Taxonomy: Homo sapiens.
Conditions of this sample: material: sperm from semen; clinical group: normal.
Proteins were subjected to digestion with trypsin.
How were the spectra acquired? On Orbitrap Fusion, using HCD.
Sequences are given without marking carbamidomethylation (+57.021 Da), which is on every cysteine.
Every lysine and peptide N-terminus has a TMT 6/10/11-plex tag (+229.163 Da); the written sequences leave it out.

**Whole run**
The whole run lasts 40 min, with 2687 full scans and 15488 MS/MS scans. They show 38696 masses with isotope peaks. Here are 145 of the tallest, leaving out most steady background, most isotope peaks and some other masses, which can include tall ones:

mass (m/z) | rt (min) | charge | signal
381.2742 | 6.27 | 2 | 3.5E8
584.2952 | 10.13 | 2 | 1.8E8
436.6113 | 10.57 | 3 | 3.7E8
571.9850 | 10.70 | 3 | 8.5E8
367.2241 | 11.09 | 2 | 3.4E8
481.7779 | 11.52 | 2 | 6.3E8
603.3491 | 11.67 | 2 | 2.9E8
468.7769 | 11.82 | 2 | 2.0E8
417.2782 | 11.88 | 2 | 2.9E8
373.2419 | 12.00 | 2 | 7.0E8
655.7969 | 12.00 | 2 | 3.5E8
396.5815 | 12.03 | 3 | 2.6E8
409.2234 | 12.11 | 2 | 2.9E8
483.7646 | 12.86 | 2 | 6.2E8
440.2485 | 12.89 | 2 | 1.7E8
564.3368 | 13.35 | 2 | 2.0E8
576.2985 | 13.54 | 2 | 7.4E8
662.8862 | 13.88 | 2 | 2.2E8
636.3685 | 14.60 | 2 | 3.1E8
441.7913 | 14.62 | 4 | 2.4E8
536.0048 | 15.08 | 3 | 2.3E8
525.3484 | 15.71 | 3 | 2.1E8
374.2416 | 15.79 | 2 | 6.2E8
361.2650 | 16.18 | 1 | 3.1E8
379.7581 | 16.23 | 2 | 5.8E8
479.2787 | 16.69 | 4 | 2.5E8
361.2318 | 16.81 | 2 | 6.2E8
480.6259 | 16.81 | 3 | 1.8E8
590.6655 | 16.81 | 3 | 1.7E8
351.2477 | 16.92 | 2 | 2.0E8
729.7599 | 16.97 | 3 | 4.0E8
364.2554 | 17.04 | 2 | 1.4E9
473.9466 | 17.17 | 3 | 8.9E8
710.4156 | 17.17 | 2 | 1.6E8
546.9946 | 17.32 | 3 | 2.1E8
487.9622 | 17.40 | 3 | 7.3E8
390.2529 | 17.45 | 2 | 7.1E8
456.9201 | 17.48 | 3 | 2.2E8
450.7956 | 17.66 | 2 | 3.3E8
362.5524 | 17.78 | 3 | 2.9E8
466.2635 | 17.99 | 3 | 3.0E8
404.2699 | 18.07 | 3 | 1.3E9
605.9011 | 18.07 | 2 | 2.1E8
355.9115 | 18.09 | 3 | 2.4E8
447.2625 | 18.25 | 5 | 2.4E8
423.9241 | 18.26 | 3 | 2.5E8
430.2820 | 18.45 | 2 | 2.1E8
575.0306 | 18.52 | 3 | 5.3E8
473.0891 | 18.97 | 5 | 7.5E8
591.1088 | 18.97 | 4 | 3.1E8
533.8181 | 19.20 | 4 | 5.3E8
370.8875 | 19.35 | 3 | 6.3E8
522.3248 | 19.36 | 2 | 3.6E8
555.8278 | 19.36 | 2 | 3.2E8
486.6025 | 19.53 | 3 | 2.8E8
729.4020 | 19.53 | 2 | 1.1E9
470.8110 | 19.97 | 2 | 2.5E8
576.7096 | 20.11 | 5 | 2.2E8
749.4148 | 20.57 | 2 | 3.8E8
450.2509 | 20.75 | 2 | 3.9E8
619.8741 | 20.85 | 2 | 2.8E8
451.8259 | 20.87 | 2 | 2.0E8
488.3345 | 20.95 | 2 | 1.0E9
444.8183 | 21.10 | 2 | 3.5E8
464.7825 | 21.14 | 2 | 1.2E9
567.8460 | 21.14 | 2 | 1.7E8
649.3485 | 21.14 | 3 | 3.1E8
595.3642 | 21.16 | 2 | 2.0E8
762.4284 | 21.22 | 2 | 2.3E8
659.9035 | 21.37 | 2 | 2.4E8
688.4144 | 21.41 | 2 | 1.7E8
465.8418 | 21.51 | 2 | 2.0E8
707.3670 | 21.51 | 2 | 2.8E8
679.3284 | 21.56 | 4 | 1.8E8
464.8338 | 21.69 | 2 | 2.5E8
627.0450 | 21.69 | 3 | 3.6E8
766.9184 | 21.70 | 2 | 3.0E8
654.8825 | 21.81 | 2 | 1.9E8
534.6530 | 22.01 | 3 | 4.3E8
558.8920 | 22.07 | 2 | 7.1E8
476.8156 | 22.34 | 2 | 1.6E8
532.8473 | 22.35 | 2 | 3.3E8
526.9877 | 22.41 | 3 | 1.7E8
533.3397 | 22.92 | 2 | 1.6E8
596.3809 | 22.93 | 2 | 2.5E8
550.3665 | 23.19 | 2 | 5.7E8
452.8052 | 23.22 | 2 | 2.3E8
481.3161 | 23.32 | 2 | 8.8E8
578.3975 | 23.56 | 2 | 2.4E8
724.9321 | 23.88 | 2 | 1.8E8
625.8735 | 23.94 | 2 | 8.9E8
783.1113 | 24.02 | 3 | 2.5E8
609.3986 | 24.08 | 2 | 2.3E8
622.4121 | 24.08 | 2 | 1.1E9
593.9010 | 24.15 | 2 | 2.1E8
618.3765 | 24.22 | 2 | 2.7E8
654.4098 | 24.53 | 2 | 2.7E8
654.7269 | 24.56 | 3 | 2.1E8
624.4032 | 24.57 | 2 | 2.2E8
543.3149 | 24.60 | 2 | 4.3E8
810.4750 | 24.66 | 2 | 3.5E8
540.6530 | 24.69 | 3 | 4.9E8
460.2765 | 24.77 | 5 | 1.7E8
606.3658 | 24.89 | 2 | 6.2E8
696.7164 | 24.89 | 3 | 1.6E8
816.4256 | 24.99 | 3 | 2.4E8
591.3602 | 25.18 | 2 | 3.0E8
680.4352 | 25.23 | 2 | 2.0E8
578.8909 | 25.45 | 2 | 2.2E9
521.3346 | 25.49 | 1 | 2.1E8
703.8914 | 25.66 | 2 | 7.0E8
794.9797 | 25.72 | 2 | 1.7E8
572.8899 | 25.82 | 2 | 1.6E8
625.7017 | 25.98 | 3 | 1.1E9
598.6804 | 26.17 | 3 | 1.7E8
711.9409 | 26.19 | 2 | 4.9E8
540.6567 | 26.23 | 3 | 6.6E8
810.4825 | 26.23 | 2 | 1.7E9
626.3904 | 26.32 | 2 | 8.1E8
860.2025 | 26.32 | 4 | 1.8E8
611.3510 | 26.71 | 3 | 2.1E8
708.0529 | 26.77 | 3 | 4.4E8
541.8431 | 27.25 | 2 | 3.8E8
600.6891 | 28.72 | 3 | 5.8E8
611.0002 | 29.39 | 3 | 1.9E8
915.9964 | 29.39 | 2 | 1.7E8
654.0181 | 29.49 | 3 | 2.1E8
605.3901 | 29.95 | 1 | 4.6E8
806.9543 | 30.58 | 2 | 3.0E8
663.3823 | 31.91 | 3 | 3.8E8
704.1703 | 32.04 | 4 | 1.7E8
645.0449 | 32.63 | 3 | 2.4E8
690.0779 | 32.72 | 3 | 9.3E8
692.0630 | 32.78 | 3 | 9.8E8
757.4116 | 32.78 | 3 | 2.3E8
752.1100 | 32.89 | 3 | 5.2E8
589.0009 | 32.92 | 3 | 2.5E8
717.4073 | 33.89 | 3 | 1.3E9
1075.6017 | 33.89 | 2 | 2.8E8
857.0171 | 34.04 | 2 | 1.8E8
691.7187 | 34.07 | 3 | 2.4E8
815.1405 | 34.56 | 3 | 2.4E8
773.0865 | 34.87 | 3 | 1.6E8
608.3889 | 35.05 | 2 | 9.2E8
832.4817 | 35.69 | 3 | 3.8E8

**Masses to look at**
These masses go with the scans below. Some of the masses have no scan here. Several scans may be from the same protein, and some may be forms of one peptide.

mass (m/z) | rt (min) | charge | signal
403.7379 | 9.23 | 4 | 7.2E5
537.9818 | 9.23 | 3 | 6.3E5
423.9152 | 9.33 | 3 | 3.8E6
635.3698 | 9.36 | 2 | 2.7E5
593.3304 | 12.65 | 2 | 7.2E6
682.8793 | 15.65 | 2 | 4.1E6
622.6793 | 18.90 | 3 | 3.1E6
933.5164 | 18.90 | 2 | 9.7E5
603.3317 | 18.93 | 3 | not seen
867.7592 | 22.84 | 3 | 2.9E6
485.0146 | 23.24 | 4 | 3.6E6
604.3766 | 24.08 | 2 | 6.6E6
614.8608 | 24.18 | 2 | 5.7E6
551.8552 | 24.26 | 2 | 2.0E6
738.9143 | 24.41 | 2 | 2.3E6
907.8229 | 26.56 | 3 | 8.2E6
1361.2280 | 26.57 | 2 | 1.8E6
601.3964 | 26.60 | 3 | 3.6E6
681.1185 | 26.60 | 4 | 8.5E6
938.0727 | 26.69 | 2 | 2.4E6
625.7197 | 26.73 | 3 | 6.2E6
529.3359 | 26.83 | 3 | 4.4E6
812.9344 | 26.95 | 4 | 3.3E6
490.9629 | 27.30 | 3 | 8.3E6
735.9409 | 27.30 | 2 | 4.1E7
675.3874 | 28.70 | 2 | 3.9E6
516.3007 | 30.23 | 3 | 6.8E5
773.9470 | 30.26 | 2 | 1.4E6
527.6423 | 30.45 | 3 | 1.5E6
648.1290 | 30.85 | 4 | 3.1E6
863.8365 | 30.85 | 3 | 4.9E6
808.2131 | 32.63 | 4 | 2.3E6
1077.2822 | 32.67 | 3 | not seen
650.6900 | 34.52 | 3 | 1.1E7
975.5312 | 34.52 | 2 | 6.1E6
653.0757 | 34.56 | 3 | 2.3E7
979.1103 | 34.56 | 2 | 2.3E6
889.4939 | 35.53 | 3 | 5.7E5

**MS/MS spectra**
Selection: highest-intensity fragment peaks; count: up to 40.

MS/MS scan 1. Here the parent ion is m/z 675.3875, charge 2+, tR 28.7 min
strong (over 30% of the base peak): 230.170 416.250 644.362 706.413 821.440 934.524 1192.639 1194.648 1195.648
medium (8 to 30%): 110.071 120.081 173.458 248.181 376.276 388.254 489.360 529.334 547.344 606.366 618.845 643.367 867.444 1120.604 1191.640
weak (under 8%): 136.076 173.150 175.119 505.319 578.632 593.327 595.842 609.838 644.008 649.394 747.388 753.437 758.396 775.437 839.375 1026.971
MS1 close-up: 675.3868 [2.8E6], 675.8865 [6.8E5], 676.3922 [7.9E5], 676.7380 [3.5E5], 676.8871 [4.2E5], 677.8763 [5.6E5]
ID: WLDGCKL
Certainty: 99%
Peak identities: 230.170 (whole tag), 388.254 (a1), 416.250 (b1), 489.360 (y2), 529.334 (b2), 609.838 (b6^2), 644.362 (b3), 649.394 (y3), 706.413 (y4), 821.440 (y5), 934.524 (y6)

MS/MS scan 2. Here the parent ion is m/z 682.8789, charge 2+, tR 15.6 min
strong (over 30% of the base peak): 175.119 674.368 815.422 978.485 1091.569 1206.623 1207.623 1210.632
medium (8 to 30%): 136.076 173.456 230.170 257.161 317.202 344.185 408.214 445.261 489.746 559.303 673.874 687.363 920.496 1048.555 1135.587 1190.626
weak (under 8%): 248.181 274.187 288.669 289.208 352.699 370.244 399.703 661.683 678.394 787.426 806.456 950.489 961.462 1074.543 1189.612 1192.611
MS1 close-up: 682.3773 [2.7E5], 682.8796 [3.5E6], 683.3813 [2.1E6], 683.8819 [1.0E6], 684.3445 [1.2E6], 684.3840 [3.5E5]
ID: SQNQQYLVR
Certainty: 99%
Peak identities: 136.076 (imm(Y)), 175.119 (y1), 230.170 (whole tag), 257.161 (y2-NH3), 274.187 (y2), 289.208 (a1), 317.202 (b1), 370.244 (y3-NH3), 445.261 (b2), 559.303 (b3), 673.874 (precursor-H2O^2), 674.368 (precursor-NH3^2), 678.394 (y5), 687.363 (b4), 787.426 (a5), 806.456 (y6), 815.422 (b5), 920.496 (y7), 950.489 (a6), 961.462 (b6-NH3), 978.485 (b6), 1048.555 (y8), 1074.543 (b7-NH3), 1091.569 (b7)

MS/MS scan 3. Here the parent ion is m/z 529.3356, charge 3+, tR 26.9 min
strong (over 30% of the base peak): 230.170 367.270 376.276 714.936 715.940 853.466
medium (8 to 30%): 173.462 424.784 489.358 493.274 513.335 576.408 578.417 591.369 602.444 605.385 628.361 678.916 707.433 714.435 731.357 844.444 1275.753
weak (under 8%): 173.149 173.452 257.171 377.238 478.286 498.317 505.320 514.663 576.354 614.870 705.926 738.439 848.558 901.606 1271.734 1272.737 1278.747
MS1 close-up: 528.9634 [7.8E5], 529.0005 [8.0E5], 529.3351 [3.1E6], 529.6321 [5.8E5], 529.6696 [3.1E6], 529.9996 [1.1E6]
ID: FTLFN[+0.9840]KK
Certainty: 99%
Peak identities: 230.170 (whole tag), 367.270 (y2^2), 376.276 (y1), 377.238 (b1), 424.784 (y3^2), 478.286 (b2), 498.317 (y4^2), 591.369 (b3), 605.385 (y6^2), 738.439 (b4), 848.558 (y3), 853.466 (b5)

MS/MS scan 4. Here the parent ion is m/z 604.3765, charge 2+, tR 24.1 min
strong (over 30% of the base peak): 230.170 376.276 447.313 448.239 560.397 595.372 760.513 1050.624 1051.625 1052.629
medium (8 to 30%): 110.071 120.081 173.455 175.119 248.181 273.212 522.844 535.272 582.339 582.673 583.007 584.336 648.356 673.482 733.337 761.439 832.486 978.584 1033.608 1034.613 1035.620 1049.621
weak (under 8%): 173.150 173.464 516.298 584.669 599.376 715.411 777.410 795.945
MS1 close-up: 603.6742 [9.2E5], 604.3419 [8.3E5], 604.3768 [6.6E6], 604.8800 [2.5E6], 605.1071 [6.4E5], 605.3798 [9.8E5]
ID: M[+15.9949]ASLLAK
Certainty: 98%
Peak identities: 230.170 (whole tag), 376.276 (y1), 447.313 (y2), 448.239 (b2), 535.272 (b3), 560.397 (y3), 595.372 (precursor-H2O^2), 648.356 (b4), 673.482 (y4), 760.513 (y5), 761.439 (b5), 832.486 (b6)

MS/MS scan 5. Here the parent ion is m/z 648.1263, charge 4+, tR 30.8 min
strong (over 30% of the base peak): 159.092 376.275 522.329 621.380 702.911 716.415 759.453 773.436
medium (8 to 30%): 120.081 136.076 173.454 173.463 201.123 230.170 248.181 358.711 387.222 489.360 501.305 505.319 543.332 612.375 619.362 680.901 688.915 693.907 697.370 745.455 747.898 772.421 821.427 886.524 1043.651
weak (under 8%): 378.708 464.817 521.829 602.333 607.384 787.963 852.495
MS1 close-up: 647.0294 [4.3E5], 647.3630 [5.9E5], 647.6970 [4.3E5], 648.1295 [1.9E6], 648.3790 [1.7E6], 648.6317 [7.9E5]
ID: KEIVDPTYLWIGPNEK
Certainty: 99%
Peak identities: 136.076 (imm(Y)), 159.092 (imm(W)), 230.170 (whole tag), 358.711 (y4^2), 376.275 (y1), 378.708 (y5-NH3^2), 387.222 (y5^2), 464.817 (b4^2), 505.319 (y2), 522.329 (b5^2), 602.333 (y3-NH3), 612.375 (b7-H2O^2), 619.362 (y3), 621.380 (b7^2), 693.907 (b8-H2O^2), 702.911 (b8^2), 716.415 (y4), 759.453 (b9^2), 773.436 (y5), 852.495 (b10^2), 886.524 (y6), 1043.651 (b5)

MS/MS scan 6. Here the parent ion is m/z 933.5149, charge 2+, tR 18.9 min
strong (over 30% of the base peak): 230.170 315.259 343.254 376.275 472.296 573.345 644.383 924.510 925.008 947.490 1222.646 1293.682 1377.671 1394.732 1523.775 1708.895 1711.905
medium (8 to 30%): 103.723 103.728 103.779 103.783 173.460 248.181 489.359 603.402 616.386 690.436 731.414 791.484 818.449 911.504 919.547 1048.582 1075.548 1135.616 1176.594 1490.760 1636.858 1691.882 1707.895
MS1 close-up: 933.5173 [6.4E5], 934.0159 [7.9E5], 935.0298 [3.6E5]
ID: IETASSEQTSNLK
Certainty: 99%
Peak identities: 230.170 (whole tag), 315.259 (a1), 343.254 (b1), 376.275 (y1), 472.296 (b2), 489.359 (y2), 573.345 (b3), 603.402 (y3), 616.386 (a4), 644.383 (b4), 690.436 (y4), 731.414 (b5), 791.484 (y5), 818.449 (b6), 919.547 (y6), 924.510 (precursor-H2O^2), 925.008 (precursor-NH3^2), 947.490 (b7), 1048.582 (y7), 1075.548 (b8), 1135.616 (y8), 1176.594 (b9), 1222.646 (y9), 1293.682 (y10), 1377.671 (b11), 1394.732 (y11), 1490.760 (b12), 1523.775 (y12)

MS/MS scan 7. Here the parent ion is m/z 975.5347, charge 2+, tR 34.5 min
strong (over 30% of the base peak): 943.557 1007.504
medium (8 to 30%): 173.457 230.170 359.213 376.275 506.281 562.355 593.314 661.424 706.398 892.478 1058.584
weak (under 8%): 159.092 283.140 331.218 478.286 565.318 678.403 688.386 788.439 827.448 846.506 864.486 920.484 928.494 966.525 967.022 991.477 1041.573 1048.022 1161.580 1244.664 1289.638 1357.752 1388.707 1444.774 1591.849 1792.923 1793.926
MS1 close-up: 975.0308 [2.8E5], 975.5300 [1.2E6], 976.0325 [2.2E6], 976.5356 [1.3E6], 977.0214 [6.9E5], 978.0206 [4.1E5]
ID: EFSLWDPGQVWK
Certainty: 99%
Peak identities: 159.092 (imm(W)), 230.170 (whole tag), 283.140 (internal PGQ), 331.218 (a1), 359.213 (b1), 376.275 (y1), 478.286 (a2), 506.281 (b2), 562.355 (y2), 565.318 (a3), 593.314 (b3), 661.424 (y3), 678.403 (a4), 688.386 (b4-H2O), 706.398 (b4), 846.506 (y5), 864.486 (a5), 892.478 (b5), 943.557 (y6), 966.525 (precursor-H2O^2), 967.022 (precursor-NH3^2), 1007.504 (b6), 1058.584 (y7), 1161.580 (b8), 1244.664 (y8), 1289.638 (b9), 1357.752 (y9), 1388.707 (b10), 1444.774 (y10), 1591.849 (y11)

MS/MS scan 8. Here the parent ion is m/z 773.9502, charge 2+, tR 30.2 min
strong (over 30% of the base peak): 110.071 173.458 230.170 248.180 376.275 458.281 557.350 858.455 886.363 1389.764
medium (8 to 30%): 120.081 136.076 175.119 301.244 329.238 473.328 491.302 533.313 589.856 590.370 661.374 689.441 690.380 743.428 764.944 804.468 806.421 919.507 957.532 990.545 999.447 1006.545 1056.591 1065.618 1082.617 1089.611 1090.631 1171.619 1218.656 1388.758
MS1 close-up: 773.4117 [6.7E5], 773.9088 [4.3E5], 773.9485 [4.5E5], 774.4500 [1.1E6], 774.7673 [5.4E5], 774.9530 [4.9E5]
ID: VEVWDVVDK
Certainty: 99%
Peak identities: 230.170 (whole tag), 301.244 (a1), 329.238 (b1), 376.275 (y1), 458.281 (b2), 491.302 (y2), 557.350 (b3), 590.370 (y3), 689.441 (y4), 743.428 (b4), 764.944 (precursor-H2O^2), 804.468 (y5), 858.455 (b5), 990.545 (y6), 1056.591 (b7), 1089.611 (y7), 1171.619 (b8), 1218.656 (y8)

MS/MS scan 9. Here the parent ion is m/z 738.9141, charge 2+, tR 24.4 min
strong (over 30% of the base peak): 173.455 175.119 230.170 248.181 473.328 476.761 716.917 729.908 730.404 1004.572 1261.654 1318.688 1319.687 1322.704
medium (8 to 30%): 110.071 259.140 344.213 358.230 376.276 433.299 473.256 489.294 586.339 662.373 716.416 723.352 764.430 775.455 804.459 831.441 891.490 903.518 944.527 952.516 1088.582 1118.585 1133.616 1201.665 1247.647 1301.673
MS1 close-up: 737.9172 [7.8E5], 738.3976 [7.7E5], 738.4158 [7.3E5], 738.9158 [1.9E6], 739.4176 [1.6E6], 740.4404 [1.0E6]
ID: NELSGTLSGLTR
Certainty: 99%
Peak identities: 175.119 (y1), 230.170 (whole tag), 259.140 (y2-NH3), 344.213 (b1), 473.256 (b2), 586.339 (b3), 729.908 (precursor-H2O^2), 730.404 (precursor-H2O^2 13C), 804.459 (y8), 831.441 (b6), 891.490 (y9), 944.527 (b7), 1004.572 (y10), 1088.582 (b9), 1133.616 (y11), 1201.665 (b10)

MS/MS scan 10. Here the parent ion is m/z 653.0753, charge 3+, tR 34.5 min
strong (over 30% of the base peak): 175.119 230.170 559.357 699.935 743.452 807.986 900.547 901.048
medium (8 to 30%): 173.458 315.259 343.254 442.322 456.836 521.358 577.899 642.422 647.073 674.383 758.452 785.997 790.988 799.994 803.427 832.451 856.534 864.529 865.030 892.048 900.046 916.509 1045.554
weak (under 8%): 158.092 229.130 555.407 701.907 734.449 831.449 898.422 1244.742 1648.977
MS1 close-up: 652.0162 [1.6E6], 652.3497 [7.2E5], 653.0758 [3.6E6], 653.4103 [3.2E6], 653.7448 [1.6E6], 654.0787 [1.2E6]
ID: IVLKELEDSLLAR
Certainty: 99%
Peak identities: 158.092 (y1-NH3), 175.119 (y1), 229.130 (y2-NH3), 230.170 (whole tag), 315.259 (a1), 343.254 (b1), 442.322 (b2), 456.836 (b4^2), 521.358 (b5^2), 555.407 (b3), 559.357 (y5), 577.899 (b6^2), 642.422 (b7^2), 647.073 (precursor-H2O^3), 674.383 (y6), 699.935 (b8^2), 701.907 (y10^2), 734.449 (b9-H2O^2), 743.452 (b9^2), 758.452 (y11^2), 790.988 (b10-H2O^2), 799.994 (b10^2), 803.427 (y7), 807.986 (y12^2), 856.534 (b11^2), 892.048 (b12^2), 916.509 (y8), 1045.554 (y9)

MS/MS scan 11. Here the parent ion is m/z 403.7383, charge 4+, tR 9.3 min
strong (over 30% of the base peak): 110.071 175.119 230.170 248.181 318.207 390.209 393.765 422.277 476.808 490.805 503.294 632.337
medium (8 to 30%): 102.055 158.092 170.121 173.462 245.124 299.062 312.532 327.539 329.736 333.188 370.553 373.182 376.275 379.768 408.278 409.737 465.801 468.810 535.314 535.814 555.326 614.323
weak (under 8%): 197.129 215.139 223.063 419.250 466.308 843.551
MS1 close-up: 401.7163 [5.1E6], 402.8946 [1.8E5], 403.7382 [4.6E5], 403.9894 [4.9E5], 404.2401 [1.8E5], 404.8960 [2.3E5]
ID: KAQGHELGASR
Certainty: 99%
Peak identities: 102.055 (imm(E)), 110.071 (imm(H)), 158.092 (y1-NH3), 175.119 (y1), 230.170 (whole tag), 245.124 (y2-NH3), 327.539 (b5^3), 329.736 (b2^2), 333.188 (y3), 370.553 (b6^3), 373.182 (y4-NH3), 390.209 (y4), 393.765 (b3^2), 422.277 (b4^2), 490.805 (b5^2), 503.294 (y5), 555.326 (b6^2), 614.323 (y6-H2O), 632.337 (y6), 843.551 (b4)

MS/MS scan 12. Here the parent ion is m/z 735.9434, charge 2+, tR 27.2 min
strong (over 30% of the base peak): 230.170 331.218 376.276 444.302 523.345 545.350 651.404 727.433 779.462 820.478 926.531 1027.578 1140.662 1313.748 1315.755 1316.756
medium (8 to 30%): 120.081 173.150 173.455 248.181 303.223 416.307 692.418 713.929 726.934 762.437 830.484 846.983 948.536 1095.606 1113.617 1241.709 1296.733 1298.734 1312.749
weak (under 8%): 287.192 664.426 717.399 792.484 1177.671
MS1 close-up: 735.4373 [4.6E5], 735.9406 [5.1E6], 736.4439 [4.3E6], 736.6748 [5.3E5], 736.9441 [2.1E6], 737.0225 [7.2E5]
ID: TITFQQFK
Certainty: 99%
Peak identities: 120.081 (imm(F)), 230.170 (whole tag), 303.223 (a1), 331.218 (b1), 376.276 (y1), 416.307 (a2), 444.302 (b2), 523.345 (y2), 545.350 (b3), 651.404 (y3), 664.426 (a4), 692.418 (b4), 726.934 (precursor-H2O^2), 727.433 (precursor-NH3^2), 762.437 (y4-NH3), 779.462 (y4), 792.484 (a5), 820.478 (b5), 926.531 (y5), 948.536 (b6), 1027.578 (y6), 1095.606 (b7), 1140.662 (y7)

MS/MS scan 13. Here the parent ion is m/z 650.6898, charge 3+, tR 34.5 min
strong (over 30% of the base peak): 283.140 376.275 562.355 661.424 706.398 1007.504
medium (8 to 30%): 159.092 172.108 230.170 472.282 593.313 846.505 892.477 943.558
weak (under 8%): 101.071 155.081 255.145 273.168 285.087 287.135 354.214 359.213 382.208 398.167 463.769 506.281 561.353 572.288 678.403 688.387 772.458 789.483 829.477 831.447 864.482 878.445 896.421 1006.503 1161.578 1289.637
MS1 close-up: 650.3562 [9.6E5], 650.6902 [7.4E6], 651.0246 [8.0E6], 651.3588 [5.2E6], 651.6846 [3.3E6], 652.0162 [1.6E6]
Same neutral mass as scan 7, at another charge and at about the same time. The peaks in common include scan 7's b6, b8, b9, y1, y2, y3, y5 and y6.
ID: EFSLWDPGQVWK
Certainty: 99%
Peak identities: 101.071 (imm(Q)), 155.081 (internal PG), 159.092 (imm(W)), 230.170 (whole tag), 273.168 (y2-NH3^2), 283.140 (internal PGQ), 359.213 (b1), 376.275 (y1), 382.208 (internal PGQV), 398.167 (internal DPGQ), 463.769 (y6-NH3^2), 472.282 (y6^2), 506.281 (b2), 562.355 (y2), 593.313 (b3), 661.424 (y3), 678.403 (a4), 688.387 (b4-H2O), 706.398 (b4), 772.458 (y4-NH3), 789.483 (y4), 829.477 (y5-NH3), 846.505 (y5), 864.482 (a5), 892.477 (b5), 943.558 (y6), 1007.504 (b6), 1161.578 (b8), 1289.637 (b9)

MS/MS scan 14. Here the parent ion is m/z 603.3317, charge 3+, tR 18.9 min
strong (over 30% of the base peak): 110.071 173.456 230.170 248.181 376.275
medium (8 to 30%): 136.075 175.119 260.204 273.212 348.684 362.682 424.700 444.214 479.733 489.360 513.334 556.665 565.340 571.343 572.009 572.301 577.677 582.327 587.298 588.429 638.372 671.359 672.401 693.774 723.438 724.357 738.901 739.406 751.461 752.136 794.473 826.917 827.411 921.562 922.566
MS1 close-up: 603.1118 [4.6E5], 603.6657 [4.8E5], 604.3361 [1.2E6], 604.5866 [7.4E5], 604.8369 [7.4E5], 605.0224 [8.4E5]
ID: NQDHYAVLGLGHVR
Certainty: 99%
Peak identities: 110.071 (imm(H)), 136.075 (imm(Y)), 175.119 (y1), 230.170 (whole tag), 362.682 (b4^2), 444.214 (b5^2), 479.733 (b6^2), 587.298 (b3), 638.372 (y6), 724.357 (b4), 751.461 (y7), 921.562 (y9), 922.566 (y9 13C)

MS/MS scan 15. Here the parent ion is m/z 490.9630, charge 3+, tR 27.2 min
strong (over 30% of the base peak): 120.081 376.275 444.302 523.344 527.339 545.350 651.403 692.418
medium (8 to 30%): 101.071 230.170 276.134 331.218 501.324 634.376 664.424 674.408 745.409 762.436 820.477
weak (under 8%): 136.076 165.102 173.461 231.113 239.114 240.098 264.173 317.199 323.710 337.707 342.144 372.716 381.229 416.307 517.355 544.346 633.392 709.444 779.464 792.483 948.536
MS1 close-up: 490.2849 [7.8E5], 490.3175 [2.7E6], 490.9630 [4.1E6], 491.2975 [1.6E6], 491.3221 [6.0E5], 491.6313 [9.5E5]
The same neutral mass as scan 12, at another charge and at about the same time. Shared peaks include scan 12's b3, b4, b5, b6, y1, y2, y3 and y4.
ID: TITFQQFK
Certainty: 99%
Peak identities: 101.071 (imm(Q)), 120.081 (imm(F)), 230.170 (whole tag), 276.134 (internal FQ), 331.218 (b1), 376.275 (y1), 416.307 (a2), 444.302 (b2), 517.355 (a3), 523.344 (y2), 527.339 (b3-H2O), 545.350 (b3), 633.392 (y3-H2O), 634.376 (y3-NH3), 651.403 (y3), 664.424 (a4), 674.408 (b4-H2O), 692.418 (b4), 762.436 (y4-NH3), 779.464 (y4), 792.483 (a5), 820.477 (b5), 948.536 (b6)

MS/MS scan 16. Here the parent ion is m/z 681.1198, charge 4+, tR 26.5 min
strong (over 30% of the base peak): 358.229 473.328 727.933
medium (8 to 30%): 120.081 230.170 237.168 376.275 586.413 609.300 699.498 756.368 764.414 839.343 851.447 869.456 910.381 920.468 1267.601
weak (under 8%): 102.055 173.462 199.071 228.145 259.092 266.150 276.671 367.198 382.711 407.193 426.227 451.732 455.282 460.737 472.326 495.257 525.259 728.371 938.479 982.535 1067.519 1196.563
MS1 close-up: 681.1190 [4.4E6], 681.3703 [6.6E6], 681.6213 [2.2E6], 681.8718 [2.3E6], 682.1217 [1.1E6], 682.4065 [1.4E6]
ID: QPPPDSSEEAPPATQNFIIPK
Certainty: 99%
Peak identities: 102.055 (imm(E)), 120.081 (imm(F)), 230.170 (whole tag), 237.168 (y2^2), 259.092 (internal EE), 266.150 (internal APP), 358.229 (b1), 367.198 (internal PPAT), 376.275 (y1), 407.193 (internal PPPD), 455.282 (b2), 473.328 (y2), 495.257 (internal PPATQ), 586.413 (y3), 609.300 (internal PPATQN), 699.498 (y4), 727.933 (y11^2), 764.414 (b5), 851.447 (b6), 920.468 (b7-H2O), 938.479 (b7), 1067.519 (b8), 1196.563 (b9), 1267.601 (b10)

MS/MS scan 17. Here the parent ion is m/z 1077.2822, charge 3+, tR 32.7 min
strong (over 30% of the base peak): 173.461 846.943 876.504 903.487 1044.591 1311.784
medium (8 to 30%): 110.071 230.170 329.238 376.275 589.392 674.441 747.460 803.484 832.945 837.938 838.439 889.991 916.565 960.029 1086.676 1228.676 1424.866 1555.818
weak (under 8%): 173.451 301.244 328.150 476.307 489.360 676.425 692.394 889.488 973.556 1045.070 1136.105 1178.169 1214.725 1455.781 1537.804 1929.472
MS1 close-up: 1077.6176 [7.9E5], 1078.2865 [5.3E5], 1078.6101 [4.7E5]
ID: VFISAEPAPSPETHIIPQGILENAIK
Certainty: 99%
Peak identities: 110.071 (imm(H)), 230.170 (whole tag), 301.244 (a1), 328.150 (internal PET), 329.238 (b1), 376.275 (y1), 476.307 (b2), 489.360 (y2), 589.392 (b3), 674.441 (y4), 676.425 (b4), 747.460 (b5), 803.484 (y5), 837.938 (b14-H2O^2), 838.439 (b14-H2O^2 13C), 846.943 (b14^2), 876.504 (b6), 903.487 (b15^2), 916.565 (y6), 960.029 (b16^2), 973.556 (b7), 1044.591 (b8), 1086.676 (y8), 1214.725 (y9), 1228.676 (b10), 1311.784 (y10), 1424.866 (y11), 1537.804 (b13-H2O), 1555.818 (b13)

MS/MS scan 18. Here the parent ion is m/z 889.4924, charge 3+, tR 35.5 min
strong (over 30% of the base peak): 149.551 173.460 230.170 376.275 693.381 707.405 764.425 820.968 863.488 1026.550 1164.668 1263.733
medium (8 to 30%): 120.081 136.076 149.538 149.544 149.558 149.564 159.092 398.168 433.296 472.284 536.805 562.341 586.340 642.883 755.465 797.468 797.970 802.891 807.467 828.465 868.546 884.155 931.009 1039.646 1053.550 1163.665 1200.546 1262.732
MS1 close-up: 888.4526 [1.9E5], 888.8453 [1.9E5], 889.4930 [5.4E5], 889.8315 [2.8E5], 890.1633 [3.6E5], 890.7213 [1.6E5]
ID: GKSPDEVLENIYGLMEGK
Certainty: 99%
Peak identities: 136.076 (imm(Y)), 230.170 (whole tag), 376.275 (y1), 433.296 (y2), 472.284 (b5^2), 536.805 (b6^2), 562.341 (y3), 586.340 (b7^2), 642.883 (b8^2), 693.381 (y4), 707.405 (b9^2), 764.425 (b10^2), 820.968 (b11^2), 863.488 (y6), 931.009 (b13^2), 1026.550 (y7)

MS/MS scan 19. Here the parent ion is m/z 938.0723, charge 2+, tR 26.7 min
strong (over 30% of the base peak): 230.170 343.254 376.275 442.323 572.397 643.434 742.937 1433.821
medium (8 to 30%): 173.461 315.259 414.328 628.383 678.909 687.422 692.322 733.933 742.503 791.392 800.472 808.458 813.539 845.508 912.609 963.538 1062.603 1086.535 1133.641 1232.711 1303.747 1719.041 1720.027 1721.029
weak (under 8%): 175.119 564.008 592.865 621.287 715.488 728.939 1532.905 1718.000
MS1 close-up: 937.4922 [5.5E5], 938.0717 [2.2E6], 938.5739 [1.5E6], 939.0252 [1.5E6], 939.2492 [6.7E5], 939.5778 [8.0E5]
ID: LVPSSSYVAVAPVK
Certainty: 99%
Peak identities: 230.170 (whole tag), 315.259 (a1), 343.254 (b1), 376.275 (y1), 414.328 (a2), 442.323 (b2), 572.397 (y3), 621.287 (internal PSSSYV), 643.434 (y4), 742.503 (y5), 800.472 (b6), 813.539 (y6), 912.609 (y7), 963.538 (b7), 1062.603 (b8), 1133.641 (b9), 1232.711 (b10), 1303.747 (b11), 1433.821 (y12)

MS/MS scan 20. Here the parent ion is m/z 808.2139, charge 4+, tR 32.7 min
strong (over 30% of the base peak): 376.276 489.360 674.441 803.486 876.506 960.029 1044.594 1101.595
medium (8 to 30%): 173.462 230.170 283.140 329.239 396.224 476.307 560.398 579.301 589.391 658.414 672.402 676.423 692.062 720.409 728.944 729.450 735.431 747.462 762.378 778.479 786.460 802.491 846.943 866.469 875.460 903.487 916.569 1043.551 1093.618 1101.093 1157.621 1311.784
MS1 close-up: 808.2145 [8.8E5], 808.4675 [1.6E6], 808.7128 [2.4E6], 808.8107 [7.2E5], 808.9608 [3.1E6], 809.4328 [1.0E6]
Same neutral mass as scan 17, in a different charge state and at about the same time. The peaks in common include that scan's b15^2, b16^2, y1, y2, y4, y5, y6 and y10.
ID: VFISAEPAPSPETHIIPQGILENAIK
Certainty: 99%
Peak identities: 230.170 (whole tag), 283.140 (internal PQG), 329.239 (b1), 376.276 (y1), 396.224 (internal IPQG), 476.307 (b2), 489.360 (y2), 560.398 (y3), 589.391 (b3), 658.414 (b4-H2O), 674.441 (y4), 676.423 (b4), 729.450 (b5-H2O), 747.462 (b5), 786.460 (y5-NH3), 803.486 (y5), 846.943 (b14^2), 876.506 (b6), 903.487 (b15^2), 916.569 (y6), 960.029 (b16^2), 1044.594 (b8), 1093.618 (y18^2), 1101.093 (b19^2), 1101.595 (b19^2 13C), 1311.784 (y10)

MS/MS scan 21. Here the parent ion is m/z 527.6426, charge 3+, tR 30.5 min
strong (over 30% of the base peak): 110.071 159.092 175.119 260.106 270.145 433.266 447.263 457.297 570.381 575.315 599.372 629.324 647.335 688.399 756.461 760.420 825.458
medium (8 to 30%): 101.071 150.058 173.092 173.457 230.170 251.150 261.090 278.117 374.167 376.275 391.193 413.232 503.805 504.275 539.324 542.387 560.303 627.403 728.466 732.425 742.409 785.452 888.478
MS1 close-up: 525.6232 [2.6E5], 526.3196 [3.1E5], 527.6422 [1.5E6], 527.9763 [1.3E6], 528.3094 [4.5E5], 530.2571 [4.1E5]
ID: INLWHLAITDR
Certainty: 99%
Peak identities: 110.071 (imm(H)), 159.092 (imm(W)), 175.119 (y1), 230.170 (whole tag), 251.150 (internal HL), 374.167 (y3-NH3), 391.193 (y3), 413.232 (y7^2), 447.263 (b5^2), 457.297 (b2), 503.805 (b6^2), 504.275 (y4), 539.324 (b7^2), 542.387 (a3), 570.381 (b3), 575.315 (y5), 688.399 (y6), 728.466 (a4), 756.461 (b4), 825.458 (y7)

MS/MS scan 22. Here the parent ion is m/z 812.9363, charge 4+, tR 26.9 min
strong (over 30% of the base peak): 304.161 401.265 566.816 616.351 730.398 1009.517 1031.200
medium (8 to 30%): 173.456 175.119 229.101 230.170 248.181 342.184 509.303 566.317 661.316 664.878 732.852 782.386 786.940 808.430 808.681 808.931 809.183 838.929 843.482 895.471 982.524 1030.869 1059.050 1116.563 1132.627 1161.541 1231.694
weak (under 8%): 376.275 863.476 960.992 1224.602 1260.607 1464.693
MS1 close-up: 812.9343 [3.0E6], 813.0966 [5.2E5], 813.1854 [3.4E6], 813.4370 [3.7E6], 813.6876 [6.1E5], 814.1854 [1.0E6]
ID: VKDTDDVPMILVGNKCDLEDER
Certainty: 99%
Peak identities: 175.119 (y1), 229.101 (internal PM), 230.170 (whole tag), 304.161 (y2), 342.184 (internal PMI), 401.265 (b3^2), 509.303 (b5^2), 566.816 (b6^2), 616.351 (b7^2), 661.316 (y5), 664.878 (b8^2), 730.398 (b9^2), 732.852 (y10^2), 782.386 (y11^2), 786.940 (b10^2), 808.430 (precursor-H2O^4), 808.681 (precursor-NH3^4), 808.931 (precursor-NH3^4 13C), 809.183 (precursor-NH3^4 13C2), 838.929 (y12^2), 843.482 (b11^2), 863.476 (b17^3), 895.471 (y13^2), 960.992 (y14^2), 982.524 (b20^3), 1009.517 (y15^2), 1059.050 (y16^2), 1116.563 (y17^2), 1132.627 (b6), 1224.602 (y19^2), 1231.694 (b7), 1464.693 (y10)

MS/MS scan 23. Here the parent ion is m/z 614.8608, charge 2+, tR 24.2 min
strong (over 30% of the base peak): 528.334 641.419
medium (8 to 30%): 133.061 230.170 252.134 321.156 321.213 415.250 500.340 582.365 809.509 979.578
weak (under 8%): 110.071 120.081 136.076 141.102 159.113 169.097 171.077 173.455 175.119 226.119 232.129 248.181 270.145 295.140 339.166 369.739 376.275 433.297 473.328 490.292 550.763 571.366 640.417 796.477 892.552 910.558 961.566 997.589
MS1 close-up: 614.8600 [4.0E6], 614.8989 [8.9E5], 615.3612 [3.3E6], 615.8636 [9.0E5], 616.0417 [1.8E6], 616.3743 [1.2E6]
ID: ANILPATSVN
Certainty: 99%
Peak identities: 133.061 (y1), 141.102 (internal PA-CO), 169.097 (internal PA), 230.170 (whole tag), 232.129 (y2), 252.134 (internal PAT-H2O), 270.145 (internal PAT), 415.250 (b2), 500.340 (a3), 528.334 (b3), 641.419 (b4), 809.509 (b6), 892.552 (b7-H2O), 910.558 (b7), 979.578 (b8-H2O), 997.589 (b8)

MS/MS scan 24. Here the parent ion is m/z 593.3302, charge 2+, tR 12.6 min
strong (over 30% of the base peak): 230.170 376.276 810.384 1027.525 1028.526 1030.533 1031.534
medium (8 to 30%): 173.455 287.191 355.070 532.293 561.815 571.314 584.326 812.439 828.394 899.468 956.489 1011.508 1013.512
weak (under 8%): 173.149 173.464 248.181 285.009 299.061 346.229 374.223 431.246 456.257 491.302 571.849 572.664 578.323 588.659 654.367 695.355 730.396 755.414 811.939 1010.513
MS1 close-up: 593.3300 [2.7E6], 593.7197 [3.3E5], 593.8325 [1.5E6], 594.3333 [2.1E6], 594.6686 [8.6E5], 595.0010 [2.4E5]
ID: GSGTYDK
Certainty: 99%
Peak identities: 230.170 (whole tag), 287.191 (b1), 346.229 (a2), 374.223 (b2), 376.276 (y1), 431.246 (b3), 491.302 (y2), 532.293 (b4), 584.326 (precursor-H2O^2), 654.367 (y3), 695.355 (b5), 755.414 (y4), 810.384 (b6), 812.439 (y5), 899.468 (y6)

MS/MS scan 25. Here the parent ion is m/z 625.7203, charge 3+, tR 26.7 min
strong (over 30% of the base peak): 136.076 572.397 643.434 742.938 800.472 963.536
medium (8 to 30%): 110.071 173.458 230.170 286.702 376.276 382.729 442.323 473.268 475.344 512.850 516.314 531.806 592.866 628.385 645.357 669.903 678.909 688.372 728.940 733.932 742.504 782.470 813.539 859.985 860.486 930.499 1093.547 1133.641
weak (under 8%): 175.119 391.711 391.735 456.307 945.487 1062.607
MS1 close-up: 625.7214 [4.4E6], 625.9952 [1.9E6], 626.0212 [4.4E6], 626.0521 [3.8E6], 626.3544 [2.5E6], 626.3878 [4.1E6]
The same neutral mass as scan 19, at another charge and at about the same time. Recurring here: scan 19's b7, b8, b9, y1, y3, y4, y5 and y6.
ID: LVPSSSYVAVAPVK
Certainty: 99%
Peak identities: 136.076 (imm(Y)), 230.170 (whole tag), 286.702 (y3^2), 376.276 (y1), 442.323 (b2), 475.344 (y2), 572.397 (y3), 643.434 (y4), 742.504 (y5), 800.472 (b6), 813.539 (y6), 963.536 (b7), 1062.607 (b8), 1133.641 (b9)

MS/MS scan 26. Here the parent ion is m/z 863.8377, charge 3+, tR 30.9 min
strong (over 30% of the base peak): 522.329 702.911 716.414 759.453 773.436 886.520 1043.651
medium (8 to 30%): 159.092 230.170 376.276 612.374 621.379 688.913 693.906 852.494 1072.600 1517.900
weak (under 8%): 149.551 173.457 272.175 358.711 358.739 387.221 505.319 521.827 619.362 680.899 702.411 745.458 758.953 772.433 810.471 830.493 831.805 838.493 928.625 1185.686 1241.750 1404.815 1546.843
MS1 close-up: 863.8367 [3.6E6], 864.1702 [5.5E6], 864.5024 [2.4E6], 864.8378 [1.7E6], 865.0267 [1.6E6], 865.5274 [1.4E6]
Same neutral mass as scan 5, at another charge and at about the same time. Shared peaks include that scan's y1, y2, y3, y4, y4^2, y5, y5^2 and y6.
ID: KEIVDPTYLWIGPNEK
Certainty: 99%
Peak identities: 159.092 (imm(W)), 230.170 (whole tag), 358.711 (y4^2), 358.739 (b2^2), 376.276 (y1), 387.221 (y5^2), 505.319 (y2), 522.329 (b5^2), 612.374 (b7-H2O^2), 619.362 (y3), 621.379 (b7^2), 693.906 (b8-H2O^2), 702.911 (b8^2), 716.414 (y4), 759.453 (b9^2), 773.436 (y5), 852.494 (b10^2), 886.520 (y6), 928.625 (b4), 1043.651 (b5), 1072.600 (y7), 1185.686 (y8), 1241.750 (b7), 1404.815 (b8), 1517.900 (b9), 1546.843 (y11)

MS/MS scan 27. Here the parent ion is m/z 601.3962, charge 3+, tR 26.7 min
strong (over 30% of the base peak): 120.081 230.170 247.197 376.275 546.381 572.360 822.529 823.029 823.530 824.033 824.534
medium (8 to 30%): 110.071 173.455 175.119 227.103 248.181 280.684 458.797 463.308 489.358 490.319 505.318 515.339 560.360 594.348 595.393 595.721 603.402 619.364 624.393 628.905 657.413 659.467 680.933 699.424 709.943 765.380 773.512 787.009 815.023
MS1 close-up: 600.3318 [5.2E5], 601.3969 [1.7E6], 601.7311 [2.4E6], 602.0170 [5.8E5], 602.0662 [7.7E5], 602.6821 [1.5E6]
ID: SLKELNLGLK
Certainty: 99%
Peak identities: 230.170 (whole tag), 376.275 (y1), 458.797 (b4^2), 489.358 (y2), 515.339 (b5^2), 546.381 (y3), 572.360 (b6^2), 595.393 (precursor-H2O^3), 595.721 (precursor-NH3^3), 628.905 (b7^2), 657.413 (b8^2), 659.467 (y4), 773.512 (y5)

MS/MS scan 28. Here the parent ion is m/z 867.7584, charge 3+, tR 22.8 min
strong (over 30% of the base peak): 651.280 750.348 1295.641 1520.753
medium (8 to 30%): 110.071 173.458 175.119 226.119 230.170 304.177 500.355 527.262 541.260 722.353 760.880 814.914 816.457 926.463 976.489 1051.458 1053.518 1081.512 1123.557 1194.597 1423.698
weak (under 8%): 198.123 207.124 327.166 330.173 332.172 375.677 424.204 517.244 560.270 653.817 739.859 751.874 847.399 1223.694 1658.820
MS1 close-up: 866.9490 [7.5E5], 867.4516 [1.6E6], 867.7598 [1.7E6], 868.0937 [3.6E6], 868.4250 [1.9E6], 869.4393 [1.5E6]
ID: CTCVPPHPQTAFCNSDLVIR
Certainty: 99%
Peak identities: 110.071 (imm(H)), 175.119 (y1), 198.123 (internal PQ-CO), 226.119 (internal PQ), 230.170 (whole tag), 327.166 (internal PQT), 332.172 (internal PPH), 500.355 (y4), 541.260 (b7^2), 651.280 (b3), 653.817 (b9^2), 722.353 (a4), 739.859 (b11^2), 750.348 (b4), 751.874 (y13-H2O^2), 760.880 (y13^2), 816.457 (y7), 847.399 (b5), 926.463 (y16^2), 976.489 (y8), 1051.458 (b16^2), 1053.518 (a7), 1081.512 (b7), 1123.557 (y9), 1194.597 (y10), 1295.641 (y11), 1423.698 (y12), 1520.753 (y13)

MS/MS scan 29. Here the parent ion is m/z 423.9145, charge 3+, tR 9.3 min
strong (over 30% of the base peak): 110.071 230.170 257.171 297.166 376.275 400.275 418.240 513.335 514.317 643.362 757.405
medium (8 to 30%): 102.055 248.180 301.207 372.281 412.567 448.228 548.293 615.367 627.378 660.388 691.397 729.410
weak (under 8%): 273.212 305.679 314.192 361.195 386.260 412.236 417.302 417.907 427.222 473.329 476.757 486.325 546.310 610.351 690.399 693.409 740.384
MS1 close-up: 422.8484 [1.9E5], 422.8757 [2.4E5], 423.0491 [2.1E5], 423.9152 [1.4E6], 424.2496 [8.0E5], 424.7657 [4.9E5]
ID: AVNENHK
Certainty: 99%
Peak identities: 102.055 (imm(E)), 110.071 (imm(H)), 230.170 (whole tag), 257.171 (y2^2), 273.212 (a1), 301.207 (b1), 305.679 (y3-NH3^2), 314.192 (y3^2), 372.281 (a2), 376.275 (y1), 400.275 (b2), 417.907 (precursor-H2O^3), 418.240 (precursor-NH3^3), 427.222 (y5-NH3^2), 476.757 (y6-NH3^2), 486.325 (a3), 513.335 (y2), 514.317 (b3), 610.351 (y3-NH3), 615.367 (a4), 627.378 (y3), 643.362 (b4), 729.410 (a5), 740.384 (b5-NH3), 757.405 (b5)

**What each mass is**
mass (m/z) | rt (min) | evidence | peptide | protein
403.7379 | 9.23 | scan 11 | KAQGHELGASR | CHDH
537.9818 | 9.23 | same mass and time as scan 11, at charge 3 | KAQGHELGASR | CHDH
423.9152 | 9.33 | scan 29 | AVNENHK | PTPA
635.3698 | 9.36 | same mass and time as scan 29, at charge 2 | AVNENHK | PTPA
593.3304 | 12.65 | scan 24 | GSGTYDK | TPPP2
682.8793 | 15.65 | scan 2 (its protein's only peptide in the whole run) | SQNQQYLVR | KIF3B (or a close relative) (rests on one peptide)
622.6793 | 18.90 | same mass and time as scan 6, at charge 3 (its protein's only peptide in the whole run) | IETASSEQTSNLK | FAM81B (rests on one peptide)
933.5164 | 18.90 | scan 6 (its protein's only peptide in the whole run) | IETASSEQTSNLK | FAM81B (rests on one peptide)
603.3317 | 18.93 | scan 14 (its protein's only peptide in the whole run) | NQDHYAVLGLGHVR | DNAJC2 (rests on one peptide)
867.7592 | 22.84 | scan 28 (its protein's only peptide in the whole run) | CTCVPPHPQTAFCNSDLVIR | TIMP1 (rests on one peptide)
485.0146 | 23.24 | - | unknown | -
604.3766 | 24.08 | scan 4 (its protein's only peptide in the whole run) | M[+15.9949]ASLLAK | SURF6 (rests on one peptide)
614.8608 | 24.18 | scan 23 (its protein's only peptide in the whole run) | ANILPATSVN | CFAP45 (rests on one peptide)
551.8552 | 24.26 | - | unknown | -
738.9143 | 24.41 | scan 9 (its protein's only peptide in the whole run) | NELSGTLSGLTR | TARS3 (rests on one peptide)
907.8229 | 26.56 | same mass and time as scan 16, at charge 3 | QPPPDSSEEAPPATQNFIIPK | PTPA
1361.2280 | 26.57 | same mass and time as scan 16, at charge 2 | QPPPDSSEEAPPATQNFIIPK | PTPA
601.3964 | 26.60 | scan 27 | SLKELNLGLK | DNAH17
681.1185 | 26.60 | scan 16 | QPPPDSSEEAPPATQNFIIPK | PTPA
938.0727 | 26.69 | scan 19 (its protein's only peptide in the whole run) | LVPSSSYVAVAPVK | ATP2B4 (or a close relative) (rests on one peptide)
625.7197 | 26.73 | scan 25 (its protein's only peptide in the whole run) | LVPSSSYVAVAPVK | ATP2B4 (or a close relative) (rests on one peptide)
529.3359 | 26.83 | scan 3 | FTLFN[+0.9840]KK | ZPBP2
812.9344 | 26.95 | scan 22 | VKDTDDVPMILVGNKCDLEDER | RAP1B (or a close relative)
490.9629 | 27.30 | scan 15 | TITFQQFK | TPPP2
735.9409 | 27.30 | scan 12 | TITFQQFK | TPPP2
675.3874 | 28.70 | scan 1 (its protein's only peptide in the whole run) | WLDGCKL | LYZL4 (rests on one peptide)
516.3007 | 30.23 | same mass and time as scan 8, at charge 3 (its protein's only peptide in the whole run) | VEVWDVVDK | RABL6 (rests on one peptide)
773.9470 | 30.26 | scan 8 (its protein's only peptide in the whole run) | VEVWDVVDK | RABL6 (rests on one peptide)
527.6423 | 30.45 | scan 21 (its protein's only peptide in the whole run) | INLWHLAITDR | PPP2R2C (rests on one peptide)
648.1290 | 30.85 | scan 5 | KEIVDPTYLWIGPNEK | ZPBP2
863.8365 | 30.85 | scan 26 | KEIVDPTYLWIGPNEK | ZPBP2
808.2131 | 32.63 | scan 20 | VFISAEPAPSPETHIIPQGILENAIK | DNAH17
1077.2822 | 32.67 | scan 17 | VFISAEPAPSPETHIIPQGILENAIK | DNAH17
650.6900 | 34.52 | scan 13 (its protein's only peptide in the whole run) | EFSLWDPGQVWK | RIBC1 (rests on one peptide)
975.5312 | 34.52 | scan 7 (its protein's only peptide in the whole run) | EFSLWDPGQVWK | RIBC1 (rests on one peptide)
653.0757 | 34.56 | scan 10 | IVLKELEDSLLAR | DNAH17
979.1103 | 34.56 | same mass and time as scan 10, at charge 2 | IVLKELEDSLLAR | DNAH17
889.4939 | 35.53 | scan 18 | GKSPDEVLENIYGLMEGK | TPPP2

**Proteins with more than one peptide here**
- Scans 3, 5 and 26: 2 peptides of Zona pellucida-binding protein 2 (ZPBP2, Q6X784). These scans cover residues 23-29 and 63-78 of its 338 residues.
- Scans 10, 17, 20 and 27: 3 peptides of Dynein axonemal heavy chain 17 (DNAH17, Q9UFH2). These scans cover residues 3590-3602, 3964-3989 and 4248-4257 of its 4462 residues.
- Scans 12, 15, 18 and 24: 3 peptides of Tubulin polymerization-promoting protein family member 2 (TPPP2, P59282). These scans cover residues 64-71, 84-101 and 161-167 of its 170 residues.
- Scans 16 and 29: 2 peptides of Serine/threonine-protein phosphatase 2A activator (PTPA, Q15257). These scans cover residues 7-27 and 278-284 of its 358 residues.